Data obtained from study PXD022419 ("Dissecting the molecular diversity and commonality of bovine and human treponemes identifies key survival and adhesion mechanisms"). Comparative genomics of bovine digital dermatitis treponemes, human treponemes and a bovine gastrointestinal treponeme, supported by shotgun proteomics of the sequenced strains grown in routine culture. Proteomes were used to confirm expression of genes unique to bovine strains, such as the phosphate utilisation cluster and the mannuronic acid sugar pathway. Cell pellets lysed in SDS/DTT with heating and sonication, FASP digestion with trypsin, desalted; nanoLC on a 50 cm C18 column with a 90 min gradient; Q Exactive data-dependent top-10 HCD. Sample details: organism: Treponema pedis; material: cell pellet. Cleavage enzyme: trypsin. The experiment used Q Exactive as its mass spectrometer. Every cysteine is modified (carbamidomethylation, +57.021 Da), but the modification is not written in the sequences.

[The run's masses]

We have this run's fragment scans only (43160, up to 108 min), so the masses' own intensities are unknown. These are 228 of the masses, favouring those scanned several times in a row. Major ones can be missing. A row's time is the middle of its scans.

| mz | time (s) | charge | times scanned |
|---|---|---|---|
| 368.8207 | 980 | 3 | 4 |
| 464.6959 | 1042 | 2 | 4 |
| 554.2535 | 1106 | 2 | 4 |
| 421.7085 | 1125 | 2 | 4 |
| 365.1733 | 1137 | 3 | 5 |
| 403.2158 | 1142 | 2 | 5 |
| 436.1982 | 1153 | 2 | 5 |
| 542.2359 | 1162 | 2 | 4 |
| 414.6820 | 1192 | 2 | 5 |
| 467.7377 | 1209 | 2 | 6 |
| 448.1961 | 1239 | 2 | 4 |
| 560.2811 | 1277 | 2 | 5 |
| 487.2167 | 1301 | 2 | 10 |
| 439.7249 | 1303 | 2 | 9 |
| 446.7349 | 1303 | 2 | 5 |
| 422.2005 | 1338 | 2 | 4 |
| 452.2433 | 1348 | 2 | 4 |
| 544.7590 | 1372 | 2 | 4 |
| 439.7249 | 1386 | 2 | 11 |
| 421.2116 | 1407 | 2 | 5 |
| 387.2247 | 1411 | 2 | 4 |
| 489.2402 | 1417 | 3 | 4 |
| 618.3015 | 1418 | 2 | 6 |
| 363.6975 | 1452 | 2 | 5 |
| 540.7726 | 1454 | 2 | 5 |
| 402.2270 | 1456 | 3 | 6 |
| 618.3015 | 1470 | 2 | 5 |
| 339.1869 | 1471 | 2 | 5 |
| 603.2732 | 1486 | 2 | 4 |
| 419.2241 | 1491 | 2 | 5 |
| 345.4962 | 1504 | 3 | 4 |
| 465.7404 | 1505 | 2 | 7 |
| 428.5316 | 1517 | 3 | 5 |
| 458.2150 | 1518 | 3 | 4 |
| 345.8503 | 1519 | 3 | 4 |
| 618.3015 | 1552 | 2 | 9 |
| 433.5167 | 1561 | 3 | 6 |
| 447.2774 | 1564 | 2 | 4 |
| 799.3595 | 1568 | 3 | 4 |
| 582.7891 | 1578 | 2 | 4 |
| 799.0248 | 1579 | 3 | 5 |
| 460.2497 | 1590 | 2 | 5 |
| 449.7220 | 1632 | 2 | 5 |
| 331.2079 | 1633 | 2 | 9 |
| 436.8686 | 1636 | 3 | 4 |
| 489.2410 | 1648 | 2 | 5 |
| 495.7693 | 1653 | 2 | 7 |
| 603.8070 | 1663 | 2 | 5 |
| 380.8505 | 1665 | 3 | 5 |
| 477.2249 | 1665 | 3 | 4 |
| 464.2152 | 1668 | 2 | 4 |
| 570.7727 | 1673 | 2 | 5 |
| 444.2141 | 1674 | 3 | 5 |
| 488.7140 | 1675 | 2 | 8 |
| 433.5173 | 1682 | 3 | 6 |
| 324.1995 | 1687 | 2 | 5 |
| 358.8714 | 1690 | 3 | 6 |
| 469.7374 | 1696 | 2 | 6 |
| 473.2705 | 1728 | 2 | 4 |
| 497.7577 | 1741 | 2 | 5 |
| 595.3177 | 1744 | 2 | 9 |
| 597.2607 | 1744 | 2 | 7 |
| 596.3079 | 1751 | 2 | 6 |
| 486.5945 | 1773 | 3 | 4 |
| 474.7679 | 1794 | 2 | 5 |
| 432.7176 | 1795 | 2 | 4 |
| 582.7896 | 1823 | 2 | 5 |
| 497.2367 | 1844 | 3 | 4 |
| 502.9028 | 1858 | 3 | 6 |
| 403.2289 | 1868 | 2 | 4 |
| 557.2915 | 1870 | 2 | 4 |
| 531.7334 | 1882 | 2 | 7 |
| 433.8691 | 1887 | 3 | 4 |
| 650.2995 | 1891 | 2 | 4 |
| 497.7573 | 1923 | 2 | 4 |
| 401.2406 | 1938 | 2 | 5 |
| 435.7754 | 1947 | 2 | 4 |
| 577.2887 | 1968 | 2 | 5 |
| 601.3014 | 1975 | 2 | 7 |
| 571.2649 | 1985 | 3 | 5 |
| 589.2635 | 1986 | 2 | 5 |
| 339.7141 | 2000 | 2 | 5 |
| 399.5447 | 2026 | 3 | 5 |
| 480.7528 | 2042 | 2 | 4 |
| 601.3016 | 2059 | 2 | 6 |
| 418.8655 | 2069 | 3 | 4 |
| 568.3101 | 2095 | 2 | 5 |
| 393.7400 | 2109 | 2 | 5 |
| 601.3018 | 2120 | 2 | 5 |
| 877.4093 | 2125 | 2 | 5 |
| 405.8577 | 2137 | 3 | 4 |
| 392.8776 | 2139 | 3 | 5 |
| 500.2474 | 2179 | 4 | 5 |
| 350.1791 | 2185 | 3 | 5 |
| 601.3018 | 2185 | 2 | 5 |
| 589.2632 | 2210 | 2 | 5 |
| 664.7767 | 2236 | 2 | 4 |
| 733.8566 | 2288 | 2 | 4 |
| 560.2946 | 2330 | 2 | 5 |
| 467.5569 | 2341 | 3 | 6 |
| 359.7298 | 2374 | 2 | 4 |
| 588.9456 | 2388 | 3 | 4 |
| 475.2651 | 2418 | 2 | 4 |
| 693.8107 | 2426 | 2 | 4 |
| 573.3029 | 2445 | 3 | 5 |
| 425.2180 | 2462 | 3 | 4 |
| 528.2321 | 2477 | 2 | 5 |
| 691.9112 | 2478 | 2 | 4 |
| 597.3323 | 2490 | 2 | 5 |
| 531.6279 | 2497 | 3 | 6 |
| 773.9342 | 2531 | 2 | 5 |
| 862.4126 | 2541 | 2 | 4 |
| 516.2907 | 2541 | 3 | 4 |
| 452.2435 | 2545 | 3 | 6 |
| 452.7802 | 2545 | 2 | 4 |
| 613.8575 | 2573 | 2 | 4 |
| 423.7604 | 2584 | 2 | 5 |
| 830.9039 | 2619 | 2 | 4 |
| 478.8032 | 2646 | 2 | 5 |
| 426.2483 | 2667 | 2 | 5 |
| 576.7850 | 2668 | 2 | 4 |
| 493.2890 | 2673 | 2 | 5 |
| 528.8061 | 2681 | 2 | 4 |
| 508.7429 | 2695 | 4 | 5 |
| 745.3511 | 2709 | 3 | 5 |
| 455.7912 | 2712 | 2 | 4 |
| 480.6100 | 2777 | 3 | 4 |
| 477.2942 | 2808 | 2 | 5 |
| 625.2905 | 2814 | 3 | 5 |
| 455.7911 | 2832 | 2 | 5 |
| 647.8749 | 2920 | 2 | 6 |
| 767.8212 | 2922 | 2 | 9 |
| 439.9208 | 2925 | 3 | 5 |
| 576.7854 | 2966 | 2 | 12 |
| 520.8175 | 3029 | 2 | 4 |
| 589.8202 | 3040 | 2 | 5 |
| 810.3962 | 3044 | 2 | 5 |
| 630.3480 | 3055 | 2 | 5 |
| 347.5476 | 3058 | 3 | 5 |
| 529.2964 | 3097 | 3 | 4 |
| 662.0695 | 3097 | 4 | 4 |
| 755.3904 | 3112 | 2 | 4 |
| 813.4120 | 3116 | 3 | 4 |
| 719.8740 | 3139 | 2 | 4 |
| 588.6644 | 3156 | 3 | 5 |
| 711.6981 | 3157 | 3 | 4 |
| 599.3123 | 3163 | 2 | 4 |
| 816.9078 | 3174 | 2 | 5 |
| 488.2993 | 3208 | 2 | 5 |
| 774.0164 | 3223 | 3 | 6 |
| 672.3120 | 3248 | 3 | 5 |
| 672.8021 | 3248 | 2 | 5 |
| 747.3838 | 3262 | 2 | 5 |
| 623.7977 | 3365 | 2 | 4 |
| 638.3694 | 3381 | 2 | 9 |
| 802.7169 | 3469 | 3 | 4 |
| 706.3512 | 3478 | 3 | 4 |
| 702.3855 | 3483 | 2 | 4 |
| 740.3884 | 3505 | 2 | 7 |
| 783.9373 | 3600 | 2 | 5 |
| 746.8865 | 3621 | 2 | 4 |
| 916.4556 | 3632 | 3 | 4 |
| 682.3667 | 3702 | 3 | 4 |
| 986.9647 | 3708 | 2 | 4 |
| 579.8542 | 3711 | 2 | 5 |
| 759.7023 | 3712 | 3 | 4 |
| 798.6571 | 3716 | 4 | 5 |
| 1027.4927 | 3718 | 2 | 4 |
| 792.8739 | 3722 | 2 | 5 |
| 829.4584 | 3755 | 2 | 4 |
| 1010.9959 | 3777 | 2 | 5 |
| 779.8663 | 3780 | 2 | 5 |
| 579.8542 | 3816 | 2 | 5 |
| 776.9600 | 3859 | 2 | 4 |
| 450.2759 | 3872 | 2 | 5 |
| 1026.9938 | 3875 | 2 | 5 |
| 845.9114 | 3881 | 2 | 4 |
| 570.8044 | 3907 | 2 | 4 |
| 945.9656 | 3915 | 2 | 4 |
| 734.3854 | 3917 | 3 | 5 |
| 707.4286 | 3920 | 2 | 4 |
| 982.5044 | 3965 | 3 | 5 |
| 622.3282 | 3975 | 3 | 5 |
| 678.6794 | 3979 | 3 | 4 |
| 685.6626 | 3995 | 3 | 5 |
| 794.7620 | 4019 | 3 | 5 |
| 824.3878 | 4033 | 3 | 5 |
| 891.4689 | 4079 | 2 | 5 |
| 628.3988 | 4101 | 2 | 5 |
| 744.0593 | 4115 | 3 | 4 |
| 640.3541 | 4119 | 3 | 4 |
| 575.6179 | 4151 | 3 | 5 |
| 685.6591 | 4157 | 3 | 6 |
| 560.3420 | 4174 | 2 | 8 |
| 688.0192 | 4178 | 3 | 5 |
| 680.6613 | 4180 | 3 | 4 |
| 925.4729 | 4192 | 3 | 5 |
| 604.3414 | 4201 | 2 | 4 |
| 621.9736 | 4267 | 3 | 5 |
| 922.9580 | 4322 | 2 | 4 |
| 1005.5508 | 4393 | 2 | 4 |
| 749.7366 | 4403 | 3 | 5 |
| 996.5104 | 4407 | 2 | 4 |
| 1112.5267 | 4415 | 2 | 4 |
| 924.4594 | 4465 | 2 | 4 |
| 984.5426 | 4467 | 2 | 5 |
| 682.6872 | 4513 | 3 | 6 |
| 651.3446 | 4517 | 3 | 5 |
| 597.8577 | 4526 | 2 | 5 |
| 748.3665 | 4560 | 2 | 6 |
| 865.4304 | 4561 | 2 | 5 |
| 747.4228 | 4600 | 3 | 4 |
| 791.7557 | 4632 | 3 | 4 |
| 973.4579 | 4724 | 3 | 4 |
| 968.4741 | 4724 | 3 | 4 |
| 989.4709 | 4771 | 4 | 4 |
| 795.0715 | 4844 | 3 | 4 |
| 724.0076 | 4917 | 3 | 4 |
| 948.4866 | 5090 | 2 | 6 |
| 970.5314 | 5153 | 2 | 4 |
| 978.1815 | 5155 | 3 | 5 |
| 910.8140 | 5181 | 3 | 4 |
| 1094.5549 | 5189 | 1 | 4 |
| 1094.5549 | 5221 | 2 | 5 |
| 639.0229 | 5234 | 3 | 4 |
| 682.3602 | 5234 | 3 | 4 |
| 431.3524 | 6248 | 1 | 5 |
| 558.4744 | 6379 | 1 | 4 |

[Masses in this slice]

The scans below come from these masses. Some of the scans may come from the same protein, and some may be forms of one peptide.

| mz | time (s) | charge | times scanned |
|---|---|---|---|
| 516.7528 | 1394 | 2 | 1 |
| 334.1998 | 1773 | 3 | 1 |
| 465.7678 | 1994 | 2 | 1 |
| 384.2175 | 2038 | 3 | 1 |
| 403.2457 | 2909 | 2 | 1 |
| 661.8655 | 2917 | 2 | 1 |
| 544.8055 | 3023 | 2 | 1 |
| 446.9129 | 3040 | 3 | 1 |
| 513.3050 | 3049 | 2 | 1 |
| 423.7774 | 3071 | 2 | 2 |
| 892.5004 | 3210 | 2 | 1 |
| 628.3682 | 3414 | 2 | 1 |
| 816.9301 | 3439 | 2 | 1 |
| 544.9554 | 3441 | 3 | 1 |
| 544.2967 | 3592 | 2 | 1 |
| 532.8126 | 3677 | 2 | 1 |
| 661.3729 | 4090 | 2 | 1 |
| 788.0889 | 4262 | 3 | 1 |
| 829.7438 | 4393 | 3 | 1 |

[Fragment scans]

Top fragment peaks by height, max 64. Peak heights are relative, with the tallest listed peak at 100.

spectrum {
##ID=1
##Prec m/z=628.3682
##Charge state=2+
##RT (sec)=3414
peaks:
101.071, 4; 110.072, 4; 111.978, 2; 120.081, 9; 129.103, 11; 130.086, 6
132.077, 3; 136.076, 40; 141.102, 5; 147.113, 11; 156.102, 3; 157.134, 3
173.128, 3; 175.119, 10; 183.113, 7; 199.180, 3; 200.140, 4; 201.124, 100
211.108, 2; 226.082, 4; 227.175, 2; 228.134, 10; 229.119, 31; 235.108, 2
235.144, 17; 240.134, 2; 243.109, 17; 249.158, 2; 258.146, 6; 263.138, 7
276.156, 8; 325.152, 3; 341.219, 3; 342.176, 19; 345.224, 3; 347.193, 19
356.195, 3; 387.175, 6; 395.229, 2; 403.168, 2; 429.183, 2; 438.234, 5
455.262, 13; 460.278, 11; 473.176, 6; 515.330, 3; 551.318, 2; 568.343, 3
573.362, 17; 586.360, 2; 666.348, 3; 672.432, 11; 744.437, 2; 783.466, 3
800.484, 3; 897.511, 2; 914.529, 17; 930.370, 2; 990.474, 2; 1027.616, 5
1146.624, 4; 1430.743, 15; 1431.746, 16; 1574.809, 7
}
Plausible peptides:
* DIINQVLIAEK (0.99)
Source protein: Band 7 domain-containing protein (TPE_1051, S5ZLU0, Treponema pedis)
Matched peaks: 147.113 is y1, 276.156 is y2, 347.193 is y3, 460.278 is y4, 573.362 is y5, 672.432 is y6, 800.484 is y7, 914.529 is y8, 1027.616 is y9, 229.119 is b2, 129.103 is y1-H2O, 130.086 is y1-NH3, 258.146 is y2-H2O, 783.466 is y7-NH3, 897.511 is y8-NH3, 211.108 is b2-H2O, 438.234 is b4-H2O, 666.348 is b6-NH3, 201.124 is a2, 199.180 is int(II-CO), 200.140 is int(IN-CO), 227.175 is int(II), 228.134 is int(IN), 243.109 is int(NQ), 341.219 is int(IIN), 342.176 is int(NQV), 356.195 is int(INQ), 455.262 is int(INQV), 101.071 is immonium Q

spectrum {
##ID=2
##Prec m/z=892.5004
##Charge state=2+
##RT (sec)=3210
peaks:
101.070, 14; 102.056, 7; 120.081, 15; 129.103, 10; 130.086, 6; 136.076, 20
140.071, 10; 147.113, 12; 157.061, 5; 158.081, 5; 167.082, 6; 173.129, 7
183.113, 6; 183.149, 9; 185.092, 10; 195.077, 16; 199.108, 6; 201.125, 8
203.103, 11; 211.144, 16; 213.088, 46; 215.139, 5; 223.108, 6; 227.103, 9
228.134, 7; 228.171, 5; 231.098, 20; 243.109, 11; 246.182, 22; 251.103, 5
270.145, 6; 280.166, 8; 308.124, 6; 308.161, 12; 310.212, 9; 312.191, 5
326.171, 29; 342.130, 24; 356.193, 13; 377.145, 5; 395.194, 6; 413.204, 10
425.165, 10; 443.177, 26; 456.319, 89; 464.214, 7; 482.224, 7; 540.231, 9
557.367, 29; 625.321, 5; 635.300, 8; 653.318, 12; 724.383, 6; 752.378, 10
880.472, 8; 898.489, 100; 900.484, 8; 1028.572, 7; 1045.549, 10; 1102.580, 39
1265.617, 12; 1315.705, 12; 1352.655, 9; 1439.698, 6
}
Plausible peptides:
* INQISVTGGGQILDQLK (0.90)
Source protein: Band 7 domain-containing protein (TPE_1051, S5ZLU0, Treponema pedis)
Matched peaks: 147.113 is y1, 1028.572 is y10, 228.134 is b2, 356.193 is b3, 129.103 is y1-H2O, 130.086 is y1-NH3, 101.070 is immonium Q
Likely co-fragmented peptide: ETLSSYGFPEDTPIVK [z=2] - 231.098 is b2, 246.182 is y2, 456.319 is y4, 557.367 is y5, 898.489 is y8, 1102.580 is y10, 1439.698 is y13

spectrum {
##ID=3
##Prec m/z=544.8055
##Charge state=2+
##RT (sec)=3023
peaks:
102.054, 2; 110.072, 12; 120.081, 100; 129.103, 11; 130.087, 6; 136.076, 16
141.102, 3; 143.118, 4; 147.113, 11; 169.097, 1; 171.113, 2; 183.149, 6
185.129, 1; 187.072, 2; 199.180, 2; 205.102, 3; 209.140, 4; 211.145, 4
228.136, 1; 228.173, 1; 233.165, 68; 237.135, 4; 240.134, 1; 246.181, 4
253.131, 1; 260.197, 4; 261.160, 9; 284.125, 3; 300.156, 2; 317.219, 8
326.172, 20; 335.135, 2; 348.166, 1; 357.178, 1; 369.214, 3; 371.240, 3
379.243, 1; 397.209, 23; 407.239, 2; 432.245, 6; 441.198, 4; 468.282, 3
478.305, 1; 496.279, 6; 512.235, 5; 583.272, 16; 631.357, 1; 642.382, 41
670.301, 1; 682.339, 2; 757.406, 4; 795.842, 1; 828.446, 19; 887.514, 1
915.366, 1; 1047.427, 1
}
Plausible peptides:
* FIADPLDAVK (0.99)
Source protein: Tex protein (TPE_1888, S5ZP07, Treponema pedis)
Matched peaks: 147.113 is y1, 246.181 is y2, 317.219 is y3, 432.245 is y4, 642.382 is y6, 757.406 is y7, 828.446 is y8, 261.160 is b2, 129.103 is y1-H2O, 130.087 is y1-NH3, 228.173 is y2-H2O, 233.165 is a2, 143.118 is int(AV-CO), 171.113 is int(AV), 183.149 is int(PL-CO), 185.129 is int(IA), 187.072 is int(AD), 211.145 is int(PL), 284.125 is int(ADP), 300.156 is int(IAD), 326.172 is int(DPL), 397.209 is int(IADP), 441.198 is int(DPLD), 496.279 is int(PLDAV), 120.081 is immonium F

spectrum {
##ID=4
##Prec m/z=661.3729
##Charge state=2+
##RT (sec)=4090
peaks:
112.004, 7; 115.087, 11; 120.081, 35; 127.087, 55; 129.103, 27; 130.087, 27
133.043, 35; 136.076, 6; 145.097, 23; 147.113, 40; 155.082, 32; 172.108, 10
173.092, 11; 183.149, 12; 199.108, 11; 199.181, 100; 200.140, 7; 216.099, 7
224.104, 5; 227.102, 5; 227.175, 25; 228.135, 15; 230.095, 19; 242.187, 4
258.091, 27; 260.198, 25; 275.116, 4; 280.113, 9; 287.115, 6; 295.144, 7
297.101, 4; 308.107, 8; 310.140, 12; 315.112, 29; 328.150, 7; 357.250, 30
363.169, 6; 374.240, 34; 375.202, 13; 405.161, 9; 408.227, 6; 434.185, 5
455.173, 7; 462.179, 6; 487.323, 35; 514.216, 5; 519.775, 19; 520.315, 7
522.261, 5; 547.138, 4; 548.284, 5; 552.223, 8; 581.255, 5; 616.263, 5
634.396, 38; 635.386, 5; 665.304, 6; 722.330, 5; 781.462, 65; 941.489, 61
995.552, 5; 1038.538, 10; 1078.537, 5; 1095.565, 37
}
Plausible peptides:
* LLGPCFFLNLK (0.99)
Source protein: Band 7 domain-containing protein (TPE_1051, S5ZLU0, Treponema pedis)
Matched peaks: 147.113 is y1, 260.198 is y2, 374.240 is y3, 487.323 is y4, 634.396 is y5, 781.462 is y6, 941.489 is y7, 1038.538 is y8, 519.775 is y8^2, 1095.565 is y9, 548.284 is y9^2, 227.175 is b2, 129.103 is y1-H2O, 130.087 is y1-NH3, 242.187 is y2-H2O, 1078.537 is y9-NH3, 199.181 is a2, 127.087 is int(GP-CO), 155.082 is int(GP), 200.140 is int(LN-CO), 228.135 is int(LN), 230.095 is int(PC-CO), 258.091 is int(PC), 280.113 is int(CF-CO), 295.144 is int(FF), 308.107 is int(CF), 315.112 is int(GPC), 375.202 is int(FLN), 405.161 is int(PCF), 408.227 is int(FFL), 455.173 is int(CFF), 462.179 is int(GPCF), 552.223 is int(PCFF), 120.081 is immonium F, 133.043 is immonium C(cam)
Likely co-fragmented peptide: TADPETASLVTNFIYPLK [z=3] - 173.092 is b2, 357.250 is y3, 514.216 is b5, 520.315 is y4, 995.552 is y8

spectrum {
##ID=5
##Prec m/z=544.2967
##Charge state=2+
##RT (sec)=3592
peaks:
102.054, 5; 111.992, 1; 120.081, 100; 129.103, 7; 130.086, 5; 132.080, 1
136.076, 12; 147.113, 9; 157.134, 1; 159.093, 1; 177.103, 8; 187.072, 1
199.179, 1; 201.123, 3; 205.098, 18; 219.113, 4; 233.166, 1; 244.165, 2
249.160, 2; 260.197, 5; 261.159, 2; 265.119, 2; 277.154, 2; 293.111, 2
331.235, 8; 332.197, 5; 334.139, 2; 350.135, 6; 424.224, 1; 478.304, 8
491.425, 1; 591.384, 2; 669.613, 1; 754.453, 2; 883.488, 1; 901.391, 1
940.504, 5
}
Plausible peptides:
* FGEYLFALK (0.99)
Source protein: Uncharacterized protein (TPE_1525, S5ZUX7, Treponema pedis)
Matched peaks: 147.113 is y1, 260.197 is y2, 331.235 is y3, 478.304 is y4, 591.384 is y5, 754.453 is y6, 883.488 is y7, 940.504 is y8, 205.098 is b2, 334.139 is b3, 129.103 is y1-H2O, 130.086 is y1-NH3, 177.103 is a2, 187.072 is int(GE), 219.113 is int(FA), 233.166 is int(LF-CO), 249.160 is int(YL-CO), 261.159 is int(LF), 265.119 is int(EY-CO), 277.154 is int(YL), 293.111 is int(EY), 332.197 is int(LFA), 350.135 is int(GEY), 424.224 is int(YLF), 102.054 is immonium E, 120.081 is immonium F, 136.076 is immonium Y

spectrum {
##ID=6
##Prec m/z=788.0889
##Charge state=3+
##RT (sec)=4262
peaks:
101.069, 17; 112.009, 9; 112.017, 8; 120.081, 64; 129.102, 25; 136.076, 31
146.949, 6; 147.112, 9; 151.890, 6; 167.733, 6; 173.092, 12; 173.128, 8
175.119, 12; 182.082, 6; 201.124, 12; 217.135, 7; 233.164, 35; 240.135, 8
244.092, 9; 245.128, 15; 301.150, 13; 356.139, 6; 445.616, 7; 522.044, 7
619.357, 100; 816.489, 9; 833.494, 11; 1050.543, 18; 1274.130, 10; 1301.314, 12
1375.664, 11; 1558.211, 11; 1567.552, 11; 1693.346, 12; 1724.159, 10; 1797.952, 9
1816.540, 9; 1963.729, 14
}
Plausible peptides:
* TAQVSAVISLVNEGCTIPFISR (0.90)
Source protein: Tex protein (TPE_1888, S5ZP07, Treponema pedis)
Matched peaks: 175.119 is y1, 619.357 is y5, 833.494 is y7, 1050.543 is y9, 173.092 is b2, 301.150 is b3, 245.128 is y2-NH3, 1375.664 is y12-NH3, 173.128 is int(IS-CO), 201.124 is int(IS), 244.092 is int(NE), 120.081 is immonium F

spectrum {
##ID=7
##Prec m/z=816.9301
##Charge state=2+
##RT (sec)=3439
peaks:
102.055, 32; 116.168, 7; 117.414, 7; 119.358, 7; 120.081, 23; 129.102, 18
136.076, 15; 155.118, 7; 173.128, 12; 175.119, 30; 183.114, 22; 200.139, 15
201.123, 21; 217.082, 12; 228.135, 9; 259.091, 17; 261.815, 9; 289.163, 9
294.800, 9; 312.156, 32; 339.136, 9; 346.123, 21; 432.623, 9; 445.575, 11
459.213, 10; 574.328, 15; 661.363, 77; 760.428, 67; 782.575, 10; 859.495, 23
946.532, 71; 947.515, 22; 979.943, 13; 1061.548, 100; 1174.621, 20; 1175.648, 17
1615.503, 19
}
Plausible peptides:
* LSEELDSVVSSVVNR (0.99)
Source protein: Tex protein (TPE_1888, S5ZP07, Treponema pedis)
Matched peaks: 175.119 is y1, 289.163 is y2, 574.328 is y5, 661.363 is y6, 760.428 is y7, 859.495 is y8, 946.532 is y9, 1061.548 is y10, 1174.621 is y11, 201.123 is b2, 459.213 is b4, 183.114 is b2-H2O, 312.156 is b3-H2O, 173.128 is a2, 217.082 is int(SE), 259.091 is int(EE), 346.123 is int(SEE), 102.055 is immonium E

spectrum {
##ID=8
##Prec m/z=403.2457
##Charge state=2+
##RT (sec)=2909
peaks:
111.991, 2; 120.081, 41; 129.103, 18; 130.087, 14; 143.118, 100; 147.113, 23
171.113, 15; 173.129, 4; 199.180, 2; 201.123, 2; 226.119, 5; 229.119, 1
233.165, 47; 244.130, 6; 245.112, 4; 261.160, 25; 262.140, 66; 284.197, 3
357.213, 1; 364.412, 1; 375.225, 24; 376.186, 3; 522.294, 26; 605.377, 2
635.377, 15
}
Plausible peptides:
* GLLFIDK (0.99)
Source protein: Band 7 domain-containing protein (TPE_1051, S5ZLU0, Treponema pedis)
Matched peaks: 147.113 is y1, 262.140 is y2, 375.225 is y3, 522.294 is y4, 635.377 is y5, 171.113 is b2, 284.197 is b3, 129.103 is y1-H2O, 130.087 is y1-NH3, 244.130 is y2-H2O, 245.112 is y2-NH3, 357.213 is y3-H2O, 143.118 is a2, 201.123 is int(ID-CO), 229.119 is int(ID), 233.165 is int(LF-CO), 261.160 is int(LF), 376.186 is int(FID), 120.081 is immonium F

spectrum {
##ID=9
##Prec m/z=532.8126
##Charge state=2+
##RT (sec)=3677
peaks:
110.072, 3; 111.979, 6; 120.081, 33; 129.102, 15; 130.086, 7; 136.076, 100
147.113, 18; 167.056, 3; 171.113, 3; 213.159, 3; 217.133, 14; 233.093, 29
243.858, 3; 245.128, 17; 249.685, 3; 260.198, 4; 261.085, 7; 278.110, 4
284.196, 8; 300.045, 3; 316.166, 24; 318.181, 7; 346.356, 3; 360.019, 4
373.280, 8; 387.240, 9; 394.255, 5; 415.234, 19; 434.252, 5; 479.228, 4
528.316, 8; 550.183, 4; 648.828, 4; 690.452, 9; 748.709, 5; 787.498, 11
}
Plausible peptides:
* YNPFAVLLK (0.98)
Source protein: Tex protein (TPE_1888, S5ZP07, Treponema pedis)
Matched peaks: 147.113 is y1, 260.198 is y2, 373.280 is y3, 690.452 is y6, 787.498 is y7, 394.255 is y7^2, 278.110 is b2, 129.102 is y1-H2O, 130.086 is y1-NH3, 261.085 is b2-NH3, 171.113 is int(AV), 213.159 is int(VL), 217.133 is int(PF-CO), 245.128 is int(PF), 284.196 is int(AVL), 316.166 is int(PFA), 318.181 is int(FAV), 415.234 is int(PFAV), 528.316 is int(PFAVL), 120.081 is immonium F, 136.076 is immonium Y

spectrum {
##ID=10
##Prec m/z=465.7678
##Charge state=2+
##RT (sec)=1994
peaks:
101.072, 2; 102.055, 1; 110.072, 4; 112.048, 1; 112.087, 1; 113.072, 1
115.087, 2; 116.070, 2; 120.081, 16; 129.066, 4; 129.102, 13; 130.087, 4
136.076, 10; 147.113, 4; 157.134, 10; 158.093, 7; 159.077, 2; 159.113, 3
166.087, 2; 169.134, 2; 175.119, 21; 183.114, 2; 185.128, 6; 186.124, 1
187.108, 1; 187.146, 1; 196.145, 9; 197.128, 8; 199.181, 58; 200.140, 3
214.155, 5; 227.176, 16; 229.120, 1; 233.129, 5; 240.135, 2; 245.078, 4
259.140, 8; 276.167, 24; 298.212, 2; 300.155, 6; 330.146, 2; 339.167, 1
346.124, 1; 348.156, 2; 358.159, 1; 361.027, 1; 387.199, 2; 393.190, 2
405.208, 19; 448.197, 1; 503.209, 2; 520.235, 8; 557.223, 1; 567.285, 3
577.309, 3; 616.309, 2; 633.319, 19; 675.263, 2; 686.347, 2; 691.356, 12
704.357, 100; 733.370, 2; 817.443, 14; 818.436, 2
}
Plausible peptides:
* IIALDETR (0.99)
Source protein: Tex protein (TPE_1888, S5ZP07, Treponema pedis)
Matched peaks: 175.119 is y1, 276.167 is y2, 405.208 is y3, 520.235 is y4, 633.319 is y5, 704.357 is y6, 817.443 is y7, 227.176 is b2, 298.212 is b3, 158.093 is y1-NH3, 259.140 is y2-NH3, 387.199 is y3-H2O, 503.209 is y4-NH3, 686.347 is y6-H2O, 199.181 is a2, 157.134 is int(IA-CO), 185.128 is int(IA), 229.120 is int(LD), 245.078 is int(DE), 300.155 is int(ALD), 346.124 is int(DET), 358.159 is int(LDE), 102.055 is immonium E, 112.087 is immonium R-NH3

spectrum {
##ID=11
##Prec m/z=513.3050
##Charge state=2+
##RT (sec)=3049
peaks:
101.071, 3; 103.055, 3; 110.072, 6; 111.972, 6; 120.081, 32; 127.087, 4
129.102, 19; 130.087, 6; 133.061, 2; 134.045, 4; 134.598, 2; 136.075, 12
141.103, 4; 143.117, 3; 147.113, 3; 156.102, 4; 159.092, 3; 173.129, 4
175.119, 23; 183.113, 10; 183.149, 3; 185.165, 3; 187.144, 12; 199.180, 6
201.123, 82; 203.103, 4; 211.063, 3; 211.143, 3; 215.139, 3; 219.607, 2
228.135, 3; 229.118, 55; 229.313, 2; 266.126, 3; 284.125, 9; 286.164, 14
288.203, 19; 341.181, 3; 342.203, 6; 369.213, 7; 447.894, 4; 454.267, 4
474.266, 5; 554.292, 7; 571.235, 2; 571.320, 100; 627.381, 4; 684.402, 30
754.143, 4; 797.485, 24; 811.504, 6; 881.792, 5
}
Plausible peptides:
* DIILPGEIR (0.99)
Source protein: Band 7 domain-containing protein (TPE_1051, S5ZLU0, Treponema pedis)
Matched peaks: 175.119 is y1, 288.203 is y2, 474.266 is y4, 571.320 is y5, 286.164 is y5^2, 684.402 is y6, 797.485 is y7, 229.118 is b2, 342.203 is b3, 554.292 is y5-NH3, 201.123 is a2, 183.149 is int(LP-CO), 211.143 is int(LP), 284.125 is int(PGE)

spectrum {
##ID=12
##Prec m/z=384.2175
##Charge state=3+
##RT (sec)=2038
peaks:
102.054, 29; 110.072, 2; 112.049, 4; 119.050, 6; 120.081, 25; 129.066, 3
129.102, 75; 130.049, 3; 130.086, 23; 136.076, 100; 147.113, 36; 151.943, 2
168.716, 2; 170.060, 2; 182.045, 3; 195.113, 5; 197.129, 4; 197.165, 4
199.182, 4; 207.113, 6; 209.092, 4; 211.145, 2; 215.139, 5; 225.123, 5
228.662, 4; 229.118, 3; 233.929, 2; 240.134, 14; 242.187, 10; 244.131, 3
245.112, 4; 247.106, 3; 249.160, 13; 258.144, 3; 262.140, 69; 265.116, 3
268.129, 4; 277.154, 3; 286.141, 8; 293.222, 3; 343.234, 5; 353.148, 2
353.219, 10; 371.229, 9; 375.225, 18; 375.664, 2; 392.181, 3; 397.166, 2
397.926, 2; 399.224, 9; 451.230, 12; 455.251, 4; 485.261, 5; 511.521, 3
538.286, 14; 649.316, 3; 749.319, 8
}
Plausible peptides:
* LKELEYIDK (0.99)
Source protein: Band 7 domain-containing protein (TPE_1051, S5ZLU0, Treponema pedis)
Matched peaks: 147.113 is y1, 262.140 is y2, 375.225 is y3, 538.286 is y4, 242.187 is b2, 371.229 is b3, 129.102 is y1-H2O, 130.086 is y1-NH3, 244.131 is y2-H2O, 245.112 is y2-NH3, 649.316 is y5-H2O, 353.219 is b3-H2O, 343.234 is a3, 229.118 is int(ID), 240.134 is int(KE-H2O), 249.160 is int(YI-CO), 258.144 is int(KE), 277.154 is int(YI), 392.181 is int(YID), 102.054 is immonium E, 136.076 is immonium Y

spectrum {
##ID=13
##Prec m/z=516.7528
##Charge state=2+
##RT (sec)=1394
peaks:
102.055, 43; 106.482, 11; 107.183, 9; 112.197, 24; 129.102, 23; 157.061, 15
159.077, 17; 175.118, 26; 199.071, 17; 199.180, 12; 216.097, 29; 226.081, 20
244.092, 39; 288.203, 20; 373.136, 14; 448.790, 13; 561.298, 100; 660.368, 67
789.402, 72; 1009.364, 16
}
Plausible peptides:
* NEEVSGELR (0.99)
Source protein: Tex protein (TPE_1888, S5ZP07, Treponema pedis)
Matched peaks: 175.118 is y1, 288.203 is y2, 561.298 is y5, 660.368 is y6, 789.402 is y7, 244.092 is b2, 373.136 is b3, 226.081 is b2-H2O, 216.097 is a2, 102.055 is immonium E

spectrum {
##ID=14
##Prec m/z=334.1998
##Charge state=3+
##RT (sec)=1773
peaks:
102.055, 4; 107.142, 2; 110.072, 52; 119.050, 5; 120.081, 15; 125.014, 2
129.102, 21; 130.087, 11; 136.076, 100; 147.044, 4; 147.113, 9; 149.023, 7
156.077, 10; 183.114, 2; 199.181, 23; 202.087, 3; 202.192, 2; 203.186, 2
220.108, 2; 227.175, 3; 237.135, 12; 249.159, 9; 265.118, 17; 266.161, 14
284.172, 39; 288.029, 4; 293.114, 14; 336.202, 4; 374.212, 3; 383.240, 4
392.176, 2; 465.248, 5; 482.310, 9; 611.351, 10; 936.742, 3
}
Plausible peptides:
* IIYEVVHK (0.99)
Source protein: Tex protein (TPE_1888, S5ZP07, Treponema pedis)
Matched peaks: 147.113 is y1, 284.172 is y2, 383.240 is y3, 482.310 is y4, 611.351 is y5, 227.175 is b2, 129.102 is y1-H2O, 130.087 is y1-NH3, 266.161 is y2-H2O, 199.181 is a2, 237.135 is int(VH), 265.118 is int(YE-CO), 293.114 is int(YE), 336.202 is int(VVH), 465.248 is int(EVVH), 102.055 is immonium E, 110.072 is immonium H, 136.076 is immonium Y

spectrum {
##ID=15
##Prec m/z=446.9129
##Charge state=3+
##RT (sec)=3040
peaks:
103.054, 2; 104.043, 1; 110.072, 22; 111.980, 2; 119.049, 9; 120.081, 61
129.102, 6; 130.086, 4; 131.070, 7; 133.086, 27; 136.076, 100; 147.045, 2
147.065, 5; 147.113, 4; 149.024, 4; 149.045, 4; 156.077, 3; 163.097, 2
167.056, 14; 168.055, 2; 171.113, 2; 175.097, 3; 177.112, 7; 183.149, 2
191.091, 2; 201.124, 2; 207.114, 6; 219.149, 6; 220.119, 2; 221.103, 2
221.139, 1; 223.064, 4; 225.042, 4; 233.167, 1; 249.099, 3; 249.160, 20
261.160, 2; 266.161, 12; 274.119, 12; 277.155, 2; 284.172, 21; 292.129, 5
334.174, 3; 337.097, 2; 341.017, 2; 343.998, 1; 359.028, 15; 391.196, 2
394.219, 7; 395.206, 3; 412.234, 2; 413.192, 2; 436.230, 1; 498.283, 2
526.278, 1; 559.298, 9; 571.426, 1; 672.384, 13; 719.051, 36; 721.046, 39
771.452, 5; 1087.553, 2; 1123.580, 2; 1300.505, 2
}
Plausible peptides:
* YLGSFVIFQHK (0.99)
Source protein: Tex protein (TPE_1888, S5ZP07, Treponema pedis)
Matched peaks: 147.113 is y1, 284.172 is y2, 412.234 is y3, 559.298 is y4, 672.384 is y5, 771.452 is y6, 277.155 is b2, 334.174 is b3, 129.102 is y1-H2O, 130.086 is y1-NH3, 266.161 is y2-H2O, 394.219 is y3-H2O, 395.206 is y3-NH3, 249.160 is a2, 171.113 is int(LG), 233.167 is int(IF-CO), 261.160 is int(IF), 274.119 is int(GSF-H2O), 292.129 is int(GSF), 391.196 is int(GSFV), 413.192 is int(FQH), 526.278 is int(IFQH), 110.072 is immonium H, 120.081 is immonium F, 136.076 is immonium Y

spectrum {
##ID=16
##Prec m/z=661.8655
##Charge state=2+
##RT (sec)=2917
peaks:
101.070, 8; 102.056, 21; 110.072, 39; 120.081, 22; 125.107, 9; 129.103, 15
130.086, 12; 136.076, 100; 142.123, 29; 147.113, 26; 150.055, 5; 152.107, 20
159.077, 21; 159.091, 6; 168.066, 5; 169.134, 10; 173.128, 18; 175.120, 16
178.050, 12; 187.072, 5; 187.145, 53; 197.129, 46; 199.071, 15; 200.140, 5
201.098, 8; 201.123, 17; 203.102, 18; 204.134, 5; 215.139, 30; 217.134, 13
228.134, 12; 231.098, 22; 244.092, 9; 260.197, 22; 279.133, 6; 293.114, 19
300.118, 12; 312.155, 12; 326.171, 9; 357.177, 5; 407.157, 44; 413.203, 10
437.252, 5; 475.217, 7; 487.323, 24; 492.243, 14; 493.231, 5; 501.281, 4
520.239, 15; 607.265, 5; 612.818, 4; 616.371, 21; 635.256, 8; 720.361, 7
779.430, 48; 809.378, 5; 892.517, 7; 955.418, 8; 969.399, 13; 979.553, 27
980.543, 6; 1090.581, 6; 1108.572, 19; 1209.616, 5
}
Plausible peptides:
* LTESLYENIIK (0.99)
Source protein: Tex protein (TPE_1888, S5ZP07, Treponema pedis)
Matched peaks: 147.113 is y1, 260.197 is y2, 487.323 is y4, 616.371 is y5, 779.430 is y6, 892.517 is y7, 979.553 is y8, 1108.572 is y9, 1209.616 is y10, 215.139 is b2, 129.103 is y1-H2O, 130.086 is y1-NH3, 1090.581 is y9-H2O, 197.129 is b2-H2O, 326.171 is b3-H2O, 413.203 is b4-H2O, 187.145 is a2, 173.128 is int(SL-CO), 200.140 is int(NI-CO), 201.123 is int(SL), 203.102 is int(TE-CO), 228.134 is int(NI), 231.098 is int(TE), 244.092 is int(EN), 293.114 is int(YE), 357.177 is int(ENI), 407.157 is int(YEN), 493.231 is int(ESLY), 520.239 is int(LYEN), 102.056 is immonium E, 136.076 is immonium Y

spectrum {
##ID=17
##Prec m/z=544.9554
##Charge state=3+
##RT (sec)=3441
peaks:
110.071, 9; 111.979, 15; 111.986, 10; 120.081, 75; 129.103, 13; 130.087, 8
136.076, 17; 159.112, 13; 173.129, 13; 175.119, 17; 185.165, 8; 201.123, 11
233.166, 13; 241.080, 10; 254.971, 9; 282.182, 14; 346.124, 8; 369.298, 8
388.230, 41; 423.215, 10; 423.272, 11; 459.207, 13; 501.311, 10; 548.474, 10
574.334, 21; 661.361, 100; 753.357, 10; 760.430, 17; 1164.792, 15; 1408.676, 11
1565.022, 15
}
Same neutral mass as scan 7, in a different charge state and at about the same time. Recurring here: that scan's b2, b4, y1, y5, y6 and y7.
Plausible peptides:
* LSEELDSVVSSVVNR (0.99)
Source protein: Tex protein (TPE_1888, S5ZP07, Treponema pedis)
Matched peaks: 175.119 is y1, 388.230 is y3, 574.334 is y5, 661.361 is y6, 760.430 is y7, 201.123 is b2, 459.207 is b4, 173.129 is a2, 346.124 is int(SEE)

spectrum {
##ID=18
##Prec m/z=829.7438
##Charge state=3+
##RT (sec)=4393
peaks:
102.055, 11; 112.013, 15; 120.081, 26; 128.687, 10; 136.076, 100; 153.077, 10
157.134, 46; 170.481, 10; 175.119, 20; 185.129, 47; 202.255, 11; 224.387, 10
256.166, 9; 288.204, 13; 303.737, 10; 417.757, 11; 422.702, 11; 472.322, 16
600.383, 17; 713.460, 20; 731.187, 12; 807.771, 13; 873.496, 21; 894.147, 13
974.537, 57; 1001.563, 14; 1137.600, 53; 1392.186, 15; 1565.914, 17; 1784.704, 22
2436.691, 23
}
Plausible peptides:
* ALAETEDYESQLYTCLQLALR (0.99)
Source protein: Band 7 domain-containing protein (TPE_1051, S5ZLU0, Treponema pedis)
Matched peaks: 175.119 is y1, 288.204 is y2, 472.322 is y4, 600.383 is y5, 713.460 is y6, 873.496 is y7, 974.537 is y8, 1137.600 is y9, 185.129 is b2, 256.166 is b3, 157.134 is a2, 102.055 is immonium E, 136.076 is immonium Y

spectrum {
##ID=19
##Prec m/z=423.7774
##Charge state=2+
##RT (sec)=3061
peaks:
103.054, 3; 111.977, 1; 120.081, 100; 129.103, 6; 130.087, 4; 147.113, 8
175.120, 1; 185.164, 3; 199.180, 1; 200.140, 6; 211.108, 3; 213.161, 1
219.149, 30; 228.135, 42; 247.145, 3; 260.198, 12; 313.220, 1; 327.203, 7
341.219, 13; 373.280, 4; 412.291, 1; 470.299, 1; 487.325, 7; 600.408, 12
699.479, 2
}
Plausible peptides:
* FVINILK (0.99)
Source protein: Band 7 domain-containing protein (TPE_1051, S5ZLU0, Treponema pedis)
Matched peaks: 147.113 is y1, 260.198 is y2, 373.280 is y3, 487.325 is y4, 600.408 is y5, 699.479 is y6, 247.145 is b2, 129.103 is y1-H2O, 130.087 is y1-NH3, 470.299 is y4-NH3, 219.149 is a2, 185.164 is int(VI-CO), 200.140 is int(IN-CO), 213.161 is int(VI), 228.135 is int(IN), 327.203 is int(VIN), 341.219 is int(INI), 120.081 is immonium F

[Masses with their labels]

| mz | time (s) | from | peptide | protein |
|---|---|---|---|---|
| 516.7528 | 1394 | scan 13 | NEEVSGELR | Tex protein (S5ZP07) |
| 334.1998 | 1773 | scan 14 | IIYEVVHK | Tex protein (S5ZP07) |
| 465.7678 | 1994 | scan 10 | IIALDETR | Tex protein (S5ZP07) |
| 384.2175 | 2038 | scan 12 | LKELEYIDK | Band 7 domain-containing protein (S5ZLU0) |
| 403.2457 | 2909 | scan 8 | GLLFIDK | Band 7 domain-containing protein (S5ZLU0) |
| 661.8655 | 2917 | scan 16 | LTESLYENIIK | Tex protein (S5ZP07) |
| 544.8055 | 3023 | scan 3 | FIADPLDAVK | Tex protein (S5ZP07) |
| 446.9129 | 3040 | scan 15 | YLGSFVIFQHK | Tex protein (S5ZP07) |
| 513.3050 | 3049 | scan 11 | DIILPGEIR | Band 7 domain-containing protein (S5ZLU0) |
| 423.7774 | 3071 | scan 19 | FVINILK | Band 7 domain-containing protein (S5ZLU0) |
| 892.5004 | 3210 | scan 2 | INQISVTGGGQILDQLK | Band 7 domain-containing protein (S5ZLU0) |
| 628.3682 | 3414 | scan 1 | DIINQVLIAEK | Band 7 domain-containing protein (S5ZLU0) |
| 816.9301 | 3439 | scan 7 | LSEELDSVVSSVVNR | Tex protein (S5ZP07) |
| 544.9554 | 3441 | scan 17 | LSEELDSVVSSVVNR | Tex protein (S5ZP07) |
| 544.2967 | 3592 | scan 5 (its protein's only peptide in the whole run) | FGEYLFALK | Uncharacterized protein (S5ZUX7) (rests on one peptide) |
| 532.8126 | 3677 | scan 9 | YNPFAVLLK | Tex protein (S5ZP07) |
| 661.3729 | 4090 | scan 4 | LLGPCFFLNLK | Band 7 domain-containing protein (S5ZLU0) |
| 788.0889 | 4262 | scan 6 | TAQVSAVISLVNEGCTIPFISR | Tex protein (S5ZP07) |
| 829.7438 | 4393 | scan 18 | ALAETEDYESQLYTCLQLALR | Band 7 domain-containing protein (S5ZLU0) |

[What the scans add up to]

- Scans 1, 2, 4, 8, 11, 12, 18 and 19: 8 peptides of Band 7 domain-containing protein (TPE_1051, S5ZLU0, Treponema pedis). These scans cover residues 20-30, 141-147, 210-230, 251-257, 274-293, 328-336 and 341-357 of its 364 residues.
- Scans 3, 6, 7, 9, 10, 13, 14, 15, 16 and 17: 9 peptides of Tex protein (TPE_1888, S5ZP07, Treponema pedis). These scans cover residues 30-51, 95-105, 355-365, 480-494, 579-595, 681-690, 699-706 and 790-798 of its 800 residues.